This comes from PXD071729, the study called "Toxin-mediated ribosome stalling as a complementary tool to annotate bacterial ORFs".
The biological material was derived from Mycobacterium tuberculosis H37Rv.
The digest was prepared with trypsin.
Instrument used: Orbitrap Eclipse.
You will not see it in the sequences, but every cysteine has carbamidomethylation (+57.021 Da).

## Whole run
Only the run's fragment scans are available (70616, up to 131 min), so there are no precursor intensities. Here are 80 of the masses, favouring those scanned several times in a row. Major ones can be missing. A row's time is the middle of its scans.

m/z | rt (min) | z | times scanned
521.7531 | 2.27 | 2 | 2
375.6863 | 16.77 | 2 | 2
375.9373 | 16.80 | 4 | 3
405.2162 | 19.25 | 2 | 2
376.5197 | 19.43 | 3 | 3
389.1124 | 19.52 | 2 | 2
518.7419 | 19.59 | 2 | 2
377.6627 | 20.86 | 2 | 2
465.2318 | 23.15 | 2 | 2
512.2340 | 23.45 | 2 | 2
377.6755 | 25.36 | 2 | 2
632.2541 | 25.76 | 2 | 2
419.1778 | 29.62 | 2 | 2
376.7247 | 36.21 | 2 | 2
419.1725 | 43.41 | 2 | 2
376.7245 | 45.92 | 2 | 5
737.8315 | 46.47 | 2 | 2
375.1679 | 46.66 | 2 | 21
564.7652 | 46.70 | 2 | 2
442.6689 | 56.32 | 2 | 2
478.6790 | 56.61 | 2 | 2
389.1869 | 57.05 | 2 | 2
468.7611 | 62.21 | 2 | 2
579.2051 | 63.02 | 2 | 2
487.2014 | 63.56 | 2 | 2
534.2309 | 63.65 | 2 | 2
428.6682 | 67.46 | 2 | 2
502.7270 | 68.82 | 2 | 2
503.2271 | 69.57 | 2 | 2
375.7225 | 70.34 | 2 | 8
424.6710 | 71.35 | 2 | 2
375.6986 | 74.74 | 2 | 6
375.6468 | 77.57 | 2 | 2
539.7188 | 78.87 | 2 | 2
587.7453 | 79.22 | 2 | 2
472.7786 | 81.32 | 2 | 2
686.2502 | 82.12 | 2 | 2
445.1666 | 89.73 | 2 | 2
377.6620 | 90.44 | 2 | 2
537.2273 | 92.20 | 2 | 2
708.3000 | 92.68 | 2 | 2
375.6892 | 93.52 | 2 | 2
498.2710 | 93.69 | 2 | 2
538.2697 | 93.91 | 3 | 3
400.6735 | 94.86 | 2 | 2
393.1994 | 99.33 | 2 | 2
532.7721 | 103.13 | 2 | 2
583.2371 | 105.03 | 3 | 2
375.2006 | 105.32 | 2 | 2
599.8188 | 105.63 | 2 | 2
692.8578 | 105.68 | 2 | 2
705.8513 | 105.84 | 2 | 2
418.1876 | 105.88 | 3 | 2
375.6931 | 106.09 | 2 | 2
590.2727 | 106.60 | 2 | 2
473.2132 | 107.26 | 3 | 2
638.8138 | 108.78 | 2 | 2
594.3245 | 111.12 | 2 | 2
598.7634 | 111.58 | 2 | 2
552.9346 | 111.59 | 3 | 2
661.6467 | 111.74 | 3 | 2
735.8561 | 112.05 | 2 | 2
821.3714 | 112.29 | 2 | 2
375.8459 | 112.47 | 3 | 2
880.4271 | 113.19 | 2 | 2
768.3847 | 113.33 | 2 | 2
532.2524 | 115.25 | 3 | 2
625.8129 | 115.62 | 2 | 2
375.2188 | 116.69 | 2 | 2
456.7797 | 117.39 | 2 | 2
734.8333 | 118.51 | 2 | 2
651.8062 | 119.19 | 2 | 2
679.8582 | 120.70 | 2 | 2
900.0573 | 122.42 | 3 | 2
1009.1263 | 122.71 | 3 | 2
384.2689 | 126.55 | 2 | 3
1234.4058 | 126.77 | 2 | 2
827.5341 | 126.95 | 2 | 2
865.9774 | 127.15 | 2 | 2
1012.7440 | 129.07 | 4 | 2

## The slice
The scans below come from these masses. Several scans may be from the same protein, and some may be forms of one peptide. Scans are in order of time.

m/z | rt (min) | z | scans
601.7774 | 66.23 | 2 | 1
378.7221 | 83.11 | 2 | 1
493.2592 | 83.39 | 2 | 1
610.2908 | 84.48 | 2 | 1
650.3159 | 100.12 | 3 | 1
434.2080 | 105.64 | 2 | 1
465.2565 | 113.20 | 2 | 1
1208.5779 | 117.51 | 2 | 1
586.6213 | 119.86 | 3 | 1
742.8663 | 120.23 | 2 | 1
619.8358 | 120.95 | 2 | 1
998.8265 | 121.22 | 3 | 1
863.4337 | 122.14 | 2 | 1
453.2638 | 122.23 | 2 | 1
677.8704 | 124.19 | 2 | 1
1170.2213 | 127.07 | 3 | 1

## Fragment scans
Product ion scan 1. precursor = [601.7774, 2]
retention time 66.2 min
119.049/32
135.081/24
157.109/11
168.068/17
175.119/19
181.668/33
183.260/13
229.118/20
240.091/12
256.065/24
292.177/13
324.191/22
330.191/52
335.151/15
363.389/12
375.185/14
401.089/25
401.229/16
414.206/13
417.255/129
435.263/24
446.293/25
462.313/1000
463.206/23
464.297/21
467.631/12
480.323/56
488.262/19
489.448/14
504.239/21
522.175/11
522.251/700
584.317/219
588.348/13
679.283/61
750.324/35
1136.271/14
Putative peptide: [Gln->pyro-Glu]-QLVEASEQCR (confidence 90%)
Protein: ESX-1 secretion system protein EccA1 (eccA1, P9WPH9)
Ions assigned: y1-H2O (157.109), y1 (175.119), b3 (324.191), y2 (335.151), y3 (463.206), y5 (679.283), y6 (750.324)

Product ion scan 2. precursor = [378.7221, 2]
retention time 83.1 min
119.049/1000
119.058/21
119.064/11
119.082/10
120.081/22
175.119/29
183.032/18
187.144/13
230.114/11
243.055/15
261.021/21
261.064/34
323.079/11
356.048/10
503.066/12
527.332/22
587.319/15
Putative peptide: TQVVGPR (confidence 90%)
Protein: Deoxyguanosinetriphosphate triphosphohydrolase-like protein (dgt, P9WNY7)
Ions assigned: y1 (175.119), b2 (230.114), y5 (527.332)

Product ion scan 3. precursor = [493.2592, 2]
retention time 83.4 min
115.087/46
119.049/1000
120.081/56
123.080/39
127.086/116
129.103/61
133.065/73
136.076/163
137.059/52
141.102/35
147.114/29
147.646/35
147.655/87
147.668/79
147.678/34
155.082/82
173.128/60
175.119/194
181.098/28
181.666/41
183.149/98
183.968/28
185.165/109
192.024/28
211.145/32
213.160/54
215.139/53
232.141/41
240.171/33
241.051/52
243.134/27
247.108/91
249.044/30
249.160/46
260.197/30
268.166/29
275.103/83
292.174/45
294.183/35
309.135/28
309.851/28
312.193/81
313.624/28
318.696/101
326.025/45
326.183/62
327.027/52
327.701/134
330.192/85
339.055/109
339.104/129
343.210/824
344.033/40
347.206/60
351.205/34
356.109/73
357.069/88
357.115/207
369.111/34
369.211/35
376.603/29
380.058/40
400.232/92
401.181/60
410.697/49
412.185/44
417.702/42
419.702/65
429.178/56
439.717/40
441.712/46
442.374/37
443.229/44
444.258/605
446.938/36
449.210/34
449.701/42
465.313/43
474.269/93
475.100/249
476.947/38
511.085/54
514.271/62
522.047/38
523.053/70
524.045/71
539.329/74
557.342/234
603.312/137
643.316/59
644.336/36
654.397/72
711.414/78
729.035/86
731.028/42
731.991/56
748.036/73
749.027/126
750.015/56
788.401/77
Putative peptide: [Gln->pyro-Glu]-QYGPLTPAR (confidence 99%)
Protein: Serine/threonine-protein kinase PknD (pknD, P9WI79)
Ions assigned: imm(Y) (136.076), y1 (175.119), a2 (247.108), int(GPL) (268.166), b2 (275.103), int(PLT-H2O) (294.183), int(PLT) (312.193), y6-H2O++ (318.696), y3-NH3 (326.183), y6++ (327.701), y3 (343.210), y7-H2O++ (347.206), int(GPLT) (369.211), a4 (401.181), b4 (429.178), y4 (444.258), y5-H2O (539.329), y5 (557.342), b6 (643.316), y6 (654.397), y7 (711.414)

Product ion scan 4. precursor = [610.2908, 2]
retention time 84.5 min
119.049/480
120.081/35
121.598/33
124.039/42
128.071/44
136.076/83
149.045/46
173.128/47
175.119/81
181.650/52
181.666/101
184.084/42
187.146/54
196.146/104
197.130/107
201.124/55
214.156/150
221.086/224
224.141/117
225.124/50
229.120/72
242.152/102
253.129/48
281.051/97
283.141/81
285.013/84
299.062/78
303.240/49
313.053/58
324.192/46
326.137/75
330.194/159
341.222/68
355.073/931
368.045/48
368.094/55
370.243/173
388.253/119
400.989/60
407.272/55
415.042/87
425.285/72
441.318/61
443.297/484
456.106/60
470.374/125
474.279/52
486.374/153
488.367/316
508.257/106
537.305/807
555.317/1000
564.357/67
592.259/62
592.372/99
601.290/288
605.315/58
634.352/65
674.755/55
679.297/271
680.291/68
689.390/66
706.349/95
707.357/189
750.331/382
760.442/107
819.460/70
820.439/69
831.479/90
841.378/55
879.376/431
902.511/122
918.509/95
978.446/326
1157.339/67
Compared with scan 1, this peptide measures about 17.03 Da heavier. The peaks in common include that scan's y1, y5 and y6. Moved by the same mass: that scan's b3 to 341.222.
Putative peptide: QLVEASEQCR (confidence 99%)
Protein: ESX-1 secretion system protein EccA1 (eccA1, P9WPH9)
Ions assigned: y1 (175.119), a2 (214.156), b2-H2O (224.141), b2-NH3 (225.124), b2 (242.152), b3-NH3 (324.192), b3 (341.222), y4 (592.259), precursor-H2O++ (601.290), y5 (679.297), y6 (750.331), y7 (879.376), y8 (978.446)

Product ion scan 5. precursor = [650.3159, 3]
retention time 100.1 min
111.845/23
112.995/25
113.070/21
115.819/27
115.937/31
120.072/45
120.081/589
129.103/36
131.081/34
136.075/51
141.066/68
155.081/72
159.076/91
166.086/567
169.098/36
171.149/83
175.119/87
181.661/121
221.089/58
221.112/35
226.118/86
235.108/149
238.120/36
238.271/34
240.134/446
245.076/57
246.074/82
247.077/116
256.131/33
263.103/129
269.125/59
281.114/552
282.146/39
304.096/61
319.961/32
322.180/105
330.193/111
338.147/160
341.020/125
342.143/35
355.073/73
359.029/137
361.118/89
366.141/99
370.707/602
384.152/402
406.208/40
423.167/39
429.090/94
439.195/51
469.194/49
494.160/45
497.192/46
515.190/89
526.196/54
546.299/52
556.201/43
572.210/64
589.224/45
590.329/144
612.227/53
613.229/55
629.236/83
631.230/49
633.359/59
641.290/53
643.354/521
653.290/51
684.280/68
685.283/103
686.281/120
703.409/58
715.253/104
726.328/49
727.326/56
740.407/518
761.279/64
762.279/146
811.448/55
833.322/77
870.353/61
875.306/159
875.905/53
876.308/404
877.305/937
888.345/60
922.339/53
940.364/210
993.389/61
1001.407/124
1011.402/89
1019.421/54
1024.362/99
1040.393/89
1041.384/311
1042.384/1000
Putative peptide: VVPGAPTGGDDGDAPPGNSLR (confidence 90%)
Protein: Probable PhiRv1 phage protein (Rv1576c, O06614)
Ions assigned: a2 (171.149), y1 (175.119), y6++ (322.180), y7++ (370.707), y5 (546.299), y6 (643.354), y7 (740.407), y8 (811.448), y19++ (875.905)

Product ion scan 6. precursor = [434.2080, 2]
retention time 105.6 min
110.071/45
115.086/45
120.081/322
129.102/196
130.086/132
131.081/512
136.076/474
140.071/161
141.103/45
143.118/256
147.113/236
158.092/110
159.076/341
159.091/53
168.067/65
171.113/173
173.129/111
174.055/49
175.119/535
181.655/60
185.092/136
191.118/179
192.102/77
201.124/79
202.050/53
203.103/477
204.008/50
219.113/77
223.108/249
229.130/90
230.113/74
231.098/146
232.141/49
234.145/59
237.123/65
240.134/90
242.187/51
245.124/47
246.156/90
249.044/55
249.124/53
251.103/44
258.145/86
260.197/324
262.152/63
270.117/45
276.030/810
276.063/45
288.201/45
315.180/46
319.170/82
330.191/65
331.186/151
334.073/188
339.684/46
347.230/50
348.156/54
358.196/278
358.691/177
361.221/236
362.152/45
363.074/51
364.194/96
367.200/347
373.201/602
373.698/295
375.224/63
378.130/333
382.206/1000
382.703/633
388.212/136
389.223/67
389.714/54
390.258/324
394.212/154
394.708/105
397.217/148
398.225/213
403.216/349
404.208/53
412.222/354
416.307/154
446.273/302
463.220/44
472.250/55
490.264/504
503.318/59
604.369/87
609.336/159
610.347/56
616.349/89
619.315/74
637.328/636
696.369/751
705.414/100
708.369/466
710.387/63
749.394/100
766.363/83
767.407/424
Putative peptide: TEFDDIK (confidence 98%)
Protein: Probable PhiRv1 phage protein (Rv1576c, O06614)
Ions assigned: imm(F) (120.081), y1-H2O (129.102), y1-NH3 (130.086), y1 (147.113), a2 (203.103), b2 (231.098), y2-H2O (242.187), y2 (260.197), y3-NH3 (358.196), y3 (375.224), y5-H2O (619.315), y5 (637.328), y6 (766.363)
Likely interfering peptide: VASYSLAR [z=2] - b2 (171.113), y1 (175.119), y2 (246.156), b3 (258.145), y4 (446.273), y5 (609.336), y6 (696.369), y7 (767.407)

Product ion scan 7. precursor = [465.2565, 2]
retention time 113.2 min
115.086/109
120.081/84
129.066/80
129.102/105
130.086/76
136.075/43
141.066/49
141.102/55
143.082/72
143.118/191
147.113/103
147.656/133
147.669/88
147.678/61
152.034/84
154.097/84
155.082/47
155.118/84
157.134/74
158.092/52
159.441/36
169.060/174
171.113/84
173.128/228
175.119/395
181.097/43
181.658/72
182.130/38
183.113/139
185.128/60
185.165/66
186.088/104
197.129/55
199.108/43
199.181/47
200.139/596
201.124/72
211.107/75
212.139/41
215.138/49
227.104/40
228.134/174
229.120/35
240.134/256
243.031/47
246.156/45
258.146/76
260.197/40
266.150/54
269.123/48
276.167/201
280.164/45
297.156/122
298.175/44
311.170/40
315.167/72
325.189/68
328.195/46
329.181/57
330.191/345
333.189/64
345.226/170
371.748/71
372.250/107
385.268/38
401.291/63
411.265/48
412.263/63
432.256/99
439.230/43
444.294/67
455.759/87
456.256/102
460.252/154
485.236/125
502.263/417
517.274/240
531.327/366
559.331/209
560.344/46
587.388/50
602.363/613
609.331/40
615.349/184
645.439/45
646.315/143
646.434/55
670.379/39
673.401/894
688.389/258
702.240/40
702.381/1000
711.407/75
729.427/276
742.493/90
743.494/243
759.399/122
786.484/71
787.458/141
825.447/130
Putative peptide: NLSLPETR (confidence 75%) or something unlisted (confidence 25%)
Protein: Probable PhiRv1 phage protein (Rv1576c, O06614), if the peptide is right
Ions assigned: y1-NH3 (158.092), y1 (175.119), a2 (200.139), b2-NH3 (211.107), b2 (228.134), y2 (276.167), int(SLP-H2O) (280.164), b3-H2O (297.156), int(SLP) (298.175), b3 (315.167), precursor-H2O++ (456.256), y4-NH3 (485.236), y4 (502.263), y5 (615.349), y6 (702.381)
Likely interfering peptide: GSIAASVVAR [z=2] - y2 (246.156), b3 (258.146), b4 (329.181), y3 (345.226), y4 (444.294), y5 (531.327), y6 (602.363), y7 (673.401), y8 (786.484)

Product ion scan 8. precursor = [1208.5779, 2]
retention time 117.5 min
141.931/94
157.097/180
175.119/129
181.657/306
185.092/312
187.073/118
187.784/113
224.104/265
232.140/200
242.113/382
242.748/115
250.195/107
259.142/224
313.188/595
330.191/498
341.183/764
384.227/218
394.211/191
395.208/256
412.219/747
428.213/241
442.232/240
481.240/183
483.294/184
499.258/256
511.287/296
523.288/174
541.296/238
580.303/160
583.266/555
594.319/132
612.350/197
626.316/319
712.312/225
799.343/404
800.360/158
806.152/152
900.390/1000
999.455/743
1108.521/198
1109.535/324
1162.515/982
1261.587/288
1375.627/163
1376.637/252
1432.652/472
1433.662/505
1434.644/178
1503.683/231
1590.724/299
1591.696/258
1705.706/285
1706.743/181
Putative peptide: LSPSGVAVDSAGNVYVTSEGMYGR (confidence 99%)
Protein: Serine/threonine-protein kinase PknD (pknD, P9WI79)
Ions assigned: int(GV) (157.097), y1 (175.119), int(SP) (185.092), int(EG) (187.073), int(PSG-H2O) (224.104), y2 (232.140), int(PSG) (242.113), int(PSGV) (341.183), y3 (395.208), int(PSGVA) (412.219), b5 (442.232), int(PSGVAV) (511.287), b6-H2O (523.288), b6 (541.296), y5 (583.266), b7-H2O (594.319), y6 (712.312), y7 (799.343), y8 (900.390), y9 (999.455), y22++ (1108.521), y10 (1162.515), y11 (1261.587), y12 (1375.627), y12 isotope (1376.637), y13 (1432.652), y13 isotope (1433.662), y14 (1503.683), y15 (1590.724)

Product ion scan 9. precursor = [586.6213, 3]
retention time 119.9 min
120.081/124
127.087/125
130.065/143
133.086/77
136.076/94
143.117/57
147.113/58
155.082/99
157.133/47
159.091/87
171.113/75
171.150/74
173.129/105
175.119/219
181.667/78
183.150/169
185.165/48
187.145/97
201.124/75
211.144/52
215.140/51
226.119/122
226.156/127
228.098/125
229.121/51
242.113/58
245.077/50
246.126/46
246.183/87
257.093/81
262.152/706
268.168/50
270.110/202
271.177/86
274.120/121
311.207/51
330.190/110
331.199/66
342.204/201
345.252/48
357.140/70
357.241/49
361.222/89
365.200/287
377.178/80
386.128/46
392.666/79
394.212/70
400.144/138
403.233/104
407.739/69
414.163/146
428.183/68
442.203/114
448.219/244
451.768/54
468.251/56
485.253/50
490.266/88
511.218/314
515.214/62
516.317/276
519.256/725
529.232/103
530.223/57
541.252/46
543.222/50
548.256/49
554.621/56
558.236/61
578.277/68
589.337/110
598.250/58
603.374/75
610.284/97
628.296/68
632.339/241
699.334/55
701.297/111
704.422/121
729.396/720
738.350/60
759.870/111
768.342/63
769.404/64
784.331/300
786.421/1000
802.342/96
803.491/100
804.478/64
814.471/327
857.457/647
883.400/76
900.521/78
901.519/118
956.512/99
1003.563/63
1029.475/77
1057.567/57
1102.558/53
Putative peptide: WSPGDSATVAGPLAADSR (confidence 99%)
Protein: Serine/threonine-protein kinase PknD (pknD, P9WI79)
Ions assigned: int(PG-CO) (127.087), int(VA-CO) (143.117), int(PG) (155.082), imm(W) (159.091), int(VA) (171.113), int(TV-CO) (173.129), y1 (175.119), int(PL-CO) (183.150), int(TV) (201.124), int(PL) (211.144), int(AGP) (226.119), int(SPG) (242.113), a2 (246.126), y2 (262.152), int(GPL) (268.168), int(PGD) (270.110), b2 (274.120), int(SPGD) (357.140), y7++ (365.200), y3 (377.178), int(PGDSA) (428.183), y4 (448.219), int(PLAAD) (468.251), y5 (519.256), int(PGDSAT) (529.232), b5 (543.222), y6 (632.339), b7 (701.297), y7 (729.396), b8-H2O (784.331), y8 (786.421), b8 (802.342), y9 (857.457), b9-H2O (883.400), y10 (956.512), b11 (1029.475), y11 (1057.567)

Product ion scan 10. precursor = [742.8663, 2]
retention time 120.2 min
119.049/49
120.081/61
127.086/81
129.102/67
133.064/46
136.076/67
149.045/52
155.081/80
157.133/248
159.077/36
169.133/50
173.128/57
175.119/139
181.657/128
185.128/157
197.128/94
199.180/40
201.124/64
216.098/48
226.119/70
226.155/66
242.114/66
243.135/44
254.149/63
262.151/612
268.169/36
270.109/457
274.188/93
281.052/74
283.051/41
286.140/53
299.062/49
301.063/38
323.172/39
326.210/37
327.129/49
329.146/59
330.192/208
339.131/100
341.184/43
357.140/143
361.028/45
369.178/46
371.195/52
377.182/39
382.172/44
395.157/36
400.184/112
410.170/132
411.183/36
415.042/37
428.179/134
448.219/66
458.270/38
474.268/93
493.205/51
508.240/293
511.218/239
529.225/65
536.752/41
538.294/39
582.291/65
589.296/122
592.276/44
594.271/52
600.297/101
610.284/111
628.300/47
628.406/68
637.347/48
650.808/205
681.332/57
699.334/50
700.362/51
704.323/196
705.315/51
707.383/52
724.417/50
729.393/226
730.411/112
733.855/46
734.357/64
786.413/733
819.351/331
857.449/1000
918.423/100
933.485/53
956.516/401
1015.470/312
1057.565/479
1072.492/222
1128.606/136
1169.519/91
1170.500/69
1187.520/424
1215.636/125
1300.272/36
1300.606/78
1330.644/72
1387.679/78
Relative to scan 9, this peptide measures about 273.12 Da lighter. Shared peaks include that scan's y2, y3, y4, y7, y8, y9, y10 and y11. Moved by the same mass: scan 9's b7 to 428.179 (b5 here), b8 to 529.225 (b6 here).
Putative peptide: PGDSATVAGPLAADSR (confidence 90%)
Protein: Serine/threonine-protein kinase PknD (pknD, P9WI79)
Ions assigned: a2 (127.086), b2 (155.081), int(LA-CO) (157.133), int(SA) (159.077), int(TV-CO) (173.128), y1 (175.119), int(LA) (185.128), int(TV) (201.124), int(AGP) (226.119), a3 (242.114), y2 (262.151), int(GPL) (268.169), b3 (270.109), a4 (329.146), b4-H2O (339.131), b4 (357.140), int(LAAD) (371.195), y3 (377.182), a5 (400.184), b5-H2O (410.170), b5 (428.179), y4 (448.219), b6-H2O (511.218), b6 (529.225), a7 (600.297), b7-H2O (610.284), b7 (628.300), b8-H2O (681.332), b8 (699.334), y7 (729.393), precursor-NH3++ (734.357), y8 (786.413), y9 (857.449), y10 (956.516), y11 (1057.565), y12 (1128.606), y13 (1215.636), y14 (1330.644), y15 (1387.679)

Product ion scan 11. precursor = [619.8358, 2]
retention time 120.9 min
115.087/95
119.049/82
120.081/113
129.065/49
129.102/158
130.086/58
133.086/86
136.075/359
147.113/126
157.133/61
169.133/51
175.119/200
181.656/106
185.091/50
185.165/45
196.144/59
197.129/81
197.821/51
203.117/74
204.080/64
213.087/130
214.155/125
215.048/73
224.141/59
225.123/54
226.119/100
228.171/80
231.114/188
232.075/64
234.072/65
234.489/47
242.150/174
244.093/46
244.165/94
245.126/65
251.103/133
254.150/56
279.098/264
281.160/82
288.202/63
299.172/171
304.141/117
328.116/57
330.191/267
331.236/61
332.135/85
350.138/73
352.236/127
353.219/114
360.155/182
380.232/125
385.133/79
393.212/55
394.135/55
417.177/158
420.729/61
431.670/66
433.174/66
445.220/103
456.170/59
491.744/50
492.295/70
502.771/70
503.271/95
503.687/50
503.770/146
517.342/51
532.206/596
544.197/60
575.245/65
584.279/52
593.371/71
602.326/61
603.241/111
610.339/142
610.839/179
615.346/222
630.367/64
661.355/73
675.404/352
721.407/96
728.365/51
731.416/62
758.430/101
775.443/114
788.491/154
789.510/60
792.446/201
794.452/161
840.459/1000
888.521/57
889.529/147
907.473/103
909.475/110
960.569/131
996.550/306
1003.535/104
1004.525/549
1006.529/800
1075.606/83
Putative peptide: YDATLSASVALK (confidence 99%)
Protein: Deoxyguanosinetriphosphate triphosphohydrolase-like protein (dgt, P9WNY7)
Ions assigned: y1-H2O (129.102), y1-NH3 (130.086), imm(Y) (136.075), y1 (147.113), a2 (251.103), b2 (279.098), y3 (331.236), b3 (350.138), b4-H2O (433.174), y5 (517.342), precursor-H2O++ (610.839), y7 (675.404), y8 (788.491), y9 (889.529), y10 (960.569), y11 (1075.606)

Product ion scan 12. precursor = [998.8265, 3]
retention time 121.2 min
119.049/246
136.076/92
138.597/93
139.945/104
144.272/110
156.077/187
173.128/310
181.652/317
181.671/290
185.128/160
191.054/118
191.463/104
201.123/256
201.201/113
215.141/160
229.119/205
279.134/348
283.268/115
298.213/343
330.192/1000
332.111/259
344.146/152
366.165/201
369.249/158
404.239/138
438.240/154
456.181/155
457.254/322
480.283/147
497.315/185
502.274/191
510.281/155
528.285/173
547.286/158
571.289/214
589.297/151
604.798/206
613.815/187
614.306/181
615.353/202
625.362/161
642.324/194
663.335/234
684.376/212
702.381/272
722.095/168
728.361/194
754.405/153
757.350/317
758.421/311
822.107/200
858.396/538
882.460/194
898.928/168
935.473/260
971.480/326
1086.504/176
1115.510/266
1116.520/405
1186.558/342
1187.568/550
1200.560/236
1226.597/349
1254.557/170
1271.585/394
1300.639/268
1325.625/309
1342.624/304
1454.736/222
Putative peptide: ALLAQQEQGTADVEVVAANDITDNSTLAH (confidence 99%)
Protein: Glyceraldehyde-3-phosphate dehydrogenase (gap, P9WN83)
Ions assigned: y1 (156.077), b2 (185.128), b3 (298.213), int(DVE) (344.146), b4 (369.249), b5-NH3 (480.283), b5 (497.315), y5 (528.285), b6 (625.362), y6 (642.324), b7 (754.405), y7 (757.350), y8 (858.396), b8 (882.460), y9 (971.480), y10 (1086.504), y11 (1200.560), b12 (1226.597), y12-NH3 (1254.557), y12 (1271.585), y13 (1342.624), b14 (1454.736)

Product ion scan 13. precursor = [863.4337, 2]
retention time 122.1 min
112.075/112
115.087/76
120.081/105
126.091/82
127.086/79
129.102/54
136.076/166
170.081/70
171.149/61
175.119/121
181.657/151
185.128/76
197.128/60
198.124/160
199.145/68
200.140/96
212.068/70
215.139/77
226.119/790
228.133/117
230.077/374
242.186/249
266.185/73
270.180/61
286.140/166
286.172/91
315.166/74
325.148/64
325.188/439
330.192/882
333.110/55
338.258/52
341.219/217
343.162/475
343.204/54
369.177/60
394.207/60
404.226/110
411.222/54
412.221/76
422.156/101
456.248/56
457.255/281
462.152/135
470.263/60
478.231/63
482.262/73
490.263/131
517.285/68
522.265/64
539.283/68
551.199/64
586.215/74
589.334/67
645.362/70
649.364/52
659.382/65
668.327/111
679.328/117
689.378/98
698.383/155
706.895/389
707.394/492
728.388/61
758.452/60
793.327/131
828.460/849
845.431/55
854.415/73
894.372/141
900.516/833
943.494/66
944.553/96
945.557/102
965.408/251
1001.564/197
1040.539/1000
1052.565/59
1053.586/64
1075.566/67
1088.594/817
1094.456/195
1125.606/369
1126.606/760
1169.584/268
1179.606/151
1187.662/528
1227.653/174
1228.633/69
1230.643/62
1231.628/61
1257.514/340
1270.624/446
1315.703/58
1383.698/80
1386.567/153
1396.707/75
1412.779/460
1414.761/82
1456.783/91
Putative peptide: DNLLTEPDPAATELAR (confidence 99%)
Protein: Probable conserved transmembrane protein (Rv3645, I6X7Z3)
Ions assigned: y1 (175.119), b2-H2O (212.068), b2 (230.077), a3 (315.166), b3-H2O (325.148), int(NLL) (341.219), b3 (343.162), b4 (456.248), b5-H2O (539.283), y5 (589.334), b6-H2O (668.327), y8 (828.460), y9 (943.494), y10 (1040.539), y11 (1169.584), y12 (1270.624), y13 (1383.698)

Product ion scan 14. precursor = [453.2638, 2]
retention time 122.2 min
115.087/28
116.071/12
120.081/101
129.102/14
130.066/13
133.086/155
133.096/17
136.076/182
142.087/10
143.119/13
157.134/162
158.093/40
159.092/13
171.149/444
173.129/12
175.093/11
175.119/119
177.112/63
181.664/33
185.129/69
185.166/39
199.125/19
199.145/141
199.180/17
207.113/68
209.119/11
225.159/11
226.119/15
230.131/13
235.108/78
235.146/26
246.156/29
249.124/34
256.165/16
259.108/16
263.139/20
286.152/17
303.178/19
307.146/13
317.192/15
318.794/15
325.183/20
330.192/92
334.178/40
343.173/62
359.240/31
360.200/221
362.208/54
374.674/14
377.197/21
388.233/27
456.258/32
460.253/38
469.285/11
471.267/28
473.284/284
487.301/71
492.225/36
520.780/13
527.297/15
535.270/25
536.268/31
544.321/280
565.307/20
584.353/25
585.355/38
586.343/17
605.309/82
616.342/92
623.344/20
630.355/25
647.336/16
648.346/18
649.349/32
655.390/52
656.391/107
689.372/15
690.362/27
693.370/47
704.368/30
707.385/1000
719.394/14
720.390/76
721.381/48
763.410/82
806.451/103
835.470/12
Putative peptide: VVYALGGAR (confidence 99%)
Protein: Diacyltrehalose acyltransferase Chp2 (chp2, O50440)
Ions assigned: imm(Y) (136.076), y1-NH3 (158.093), a2 (171.149), y1 (175.119), b2 (199.145), int(YA-CO) (207.113), int(YA) (235.108), int(VY-CO) (235.146), y2 (246.156), int(VY) (263.139), y3-NH3 (286.152), y3 (303.178), int(VYA) (334.178), y4-NH3 (343.173), y4 (360.200), b3 (362.208), y5-NH3 (456.258), y5 (473.284), y6-NH3 (527.297), y6 (544.321), y7-NH3 (690.362), y7 (707.385), y8 (806.451)
Likely interfering peptide: ALALM[Oxidation]VNR [z=2] - b2 (185.129), b3 (256.165), y3 (388.233), y4 (535.270), y5 (648.346)

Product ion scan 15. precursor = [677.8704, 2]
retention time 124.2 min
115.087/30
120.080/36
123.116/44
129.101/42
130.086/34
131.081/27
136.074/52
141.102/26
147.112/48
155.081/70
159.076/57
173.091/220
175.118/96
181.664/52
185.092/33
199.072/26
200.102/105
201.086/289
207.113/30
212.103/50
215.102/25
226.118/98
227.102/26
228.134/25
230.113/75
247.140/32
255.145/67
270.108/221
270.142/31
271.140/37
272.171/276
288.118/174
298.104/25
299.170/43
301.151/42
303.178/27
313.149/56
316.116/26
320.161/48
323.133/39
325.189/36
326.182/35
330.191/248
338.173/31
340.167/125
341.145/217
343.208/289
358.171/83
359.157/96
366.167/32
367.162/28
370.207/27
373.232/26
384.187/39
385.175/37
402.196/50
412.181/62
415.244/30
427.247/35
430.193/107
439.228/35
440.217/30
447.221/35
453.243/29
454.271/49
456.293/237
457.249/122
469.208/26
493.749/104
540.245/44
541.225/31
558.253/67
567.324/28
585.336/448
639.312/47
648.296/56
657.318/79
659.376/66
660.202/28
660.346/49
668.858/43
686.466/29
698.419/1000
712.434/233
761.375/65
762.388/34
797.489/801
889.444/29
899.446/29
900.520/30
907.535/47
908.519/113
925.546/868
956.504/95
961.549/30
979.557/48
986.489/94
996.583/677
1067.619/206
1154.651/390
Putative peptide: AESAAQVIELAPR (confidence 99%)
Protein: Citrate lyase subunit beta-like protein (citE, P9WPE1)
Ions assigned: int(SA-CO) (131.081), int(SA) (159.076), a2 (173.091), y1 (175.118), int(AQ) (200.102), b2 (201.086), int(SAA-H2O) (212.103), int(QV) (228.134), int(SAA) (230.113), y2-NH3 (255.145), b3-H2O (270.108), int(AAQ) (271.140), y2 (272.171), b3 (288.118), int(AQV) (299.170), y3-NH3 (326.182), b4-H2O (341.145), y3 (343.208), int(SAAQ) (358.171), b4 (359.157), int(AAQV) (370.207), a5 (402.196), b5-H2O (412.181), b5 (430.193), y8-H2O++ (454.271), y4 (456.293), b6-H2O (540.245), b6-NH3 (541.225), b6 (558.253), y5-H2O (567.324), y5 (585.336), b7-H2O (639.312), b7 (657.318), precursor-H2O++ (668.858), y6 (698.419), y7 (797.489), b9 (899.446), y8-H2O (907.535), y8-NH3 (908.519), y8 (925.546), y9-NH3 (979.557), y9 (996.583), y10 (1067.619), y11 (1154.651)

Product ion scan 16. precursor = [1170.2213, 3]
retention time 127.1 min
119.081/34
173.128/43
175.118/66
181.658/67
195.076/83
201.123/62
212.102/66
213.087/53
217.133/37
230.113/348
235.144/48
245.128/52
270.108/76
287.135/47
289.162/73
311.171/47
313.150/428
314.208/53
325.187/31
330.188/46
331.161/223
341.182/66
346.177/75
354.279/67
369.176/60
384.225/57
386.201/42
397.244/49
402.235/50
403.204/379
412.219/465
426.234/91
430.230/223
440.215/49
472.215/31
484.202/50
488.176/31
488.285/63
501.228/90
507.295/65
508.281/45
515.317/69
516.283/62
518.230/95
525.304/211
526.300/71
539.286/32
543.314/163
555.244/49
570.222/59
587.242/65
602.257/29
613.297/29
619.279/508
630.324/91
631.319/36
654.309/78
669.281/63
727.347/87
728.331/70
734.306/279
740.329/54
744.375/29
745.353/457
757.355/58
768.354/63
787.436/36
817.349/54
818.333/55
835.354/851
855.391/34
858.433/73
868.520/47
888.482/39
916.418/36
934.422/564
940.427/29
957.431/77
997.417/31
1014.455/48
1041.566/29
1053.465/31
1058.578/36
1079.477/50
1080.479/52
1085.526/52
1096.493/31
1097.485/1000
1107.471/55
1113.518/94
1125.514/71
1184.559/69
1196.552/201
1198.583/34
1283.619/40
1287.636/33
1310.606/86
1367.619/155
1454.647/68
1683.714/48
Putative peptide: TQTVLPFTGLNDPDGVAVDNSGNVYVTDTDNNR (confidence 99%)
Protein: Serine/threonine-protein kinase PknD (pknD, P9WI79)
Ions assigned: int(TV-CO) (173.128), y1 (175.118), int(TV) (201.123), b2-H2O (212.102), b2-NH3 (213.087), int(PF-CO) (217.133), b2 (230.113), int(PF) (245.128), int(PDG) (270.108), y2 (289.162), b3-H2O (313.150), int(TVL) (314.208), b3 (331.161), int(PFT) (346.177), int(PDGV) (369.176), int(TGLN) (386.201), a4 (402.235), y3 (403.204), b4-H2O (412.219), b4 (430.230), int(LNDP) (440.215), a5 (515.317), int(PFTGL) (516.283), y4 (518.230), b5-H2O (525.304), int(PDGVAV) (539.286), b5 (543.314), y5-NH3 (602.257), y5 (619.279), int(PFTGLN) (630.324), y6 (734.306), b7 (787.436), y7-H2O (817.349), y7-NH3 (818.333), y7 (835.354), b8 (888.482), y8-H2O (916.418), y8 (934.422), b10-NH3 (1041.566), b10 (1058.578), y9-H2O (1079.477), y9-H2O isotope (1080.479), y9 (1097.485), y10 (1196.552), y11 (1310.606), y12 (1367.619), y13 (1454.647), y15 (1683.714)

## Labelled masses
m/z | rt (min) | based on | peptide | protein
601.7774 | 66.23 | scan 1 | [Gln->pyro-Glu]-QLVEASEQCR | eccA1
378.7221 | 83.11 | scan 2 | TQVVGPR | dgt
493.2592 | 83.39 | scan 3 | [Gln->pyro-Glu]-QYGPLTPAR | pknD
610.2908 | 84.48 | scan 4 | QLVEASEQCR | eccA1
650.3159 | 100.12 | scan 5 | VVPGAPTGGDDGDAPPGNSLR | Probable PhiRv1 phage protein (O06614)
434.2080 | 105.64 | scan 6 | TEFDDIK | Probable PhiRv1 phage protein (O06614)
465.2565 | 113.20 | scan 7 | NLSLPETR (uncertain) | Probable PhiRv1 phage protein (O06614), if the peptide is right
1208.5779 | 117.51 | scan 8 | LSPSGVAVDSAGNVYVTSEGMYGR | pknD
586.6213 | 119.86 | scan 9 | WSPGDSATVAGPLAADSR | pknD
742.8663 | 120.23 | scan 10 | PGDSATVAGPLAADSR | pknD
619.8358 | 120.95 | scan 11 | YDATLSASVALK | dgt
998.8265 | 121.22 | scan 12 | ALLAQQEQGTADVEVVAANDITDNSTLAH | gap
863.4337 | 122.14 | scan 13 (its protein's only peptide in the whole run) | DNLLTEPDPAATELAR | Probable conserved transmembrane protein (I6X7Z3) (rests on one peptide)
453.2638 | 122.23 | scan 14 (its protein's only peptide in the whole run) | VVYALGGAR | chp2 (rests on one peptide)
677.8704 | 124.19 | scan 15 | AESAAQVIELAPR | citE
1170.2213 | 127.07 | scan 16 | TQTVLPFTGLNDPDGVAVDNSGNVYVTDTDNNR | pknD

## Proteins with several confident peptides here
- Scans 2 and 11: 2 peptides of Deoxyguanosinetriphosphate triphosphohydrolase-like protein (dgt, P9WNY7). These scans cover residues 58-64 and 284-295 of its 431 residues.
- Scans 3, 8, 9, 10 and 16: 5 peptides of Serine/threonine-protein kinase PknD (pknD, P9WI79). These scans cover residues 106-114, 327-344, 426-449 and 542-574 of its 664 residues.
- Scans 5 and 6: 2 peptides of Probable PhiRv1 phage protein (Rv1576c, O06614). These scans cover residues 2-8 and 73-93 of its 473 residues. Scan 7 may belong here too.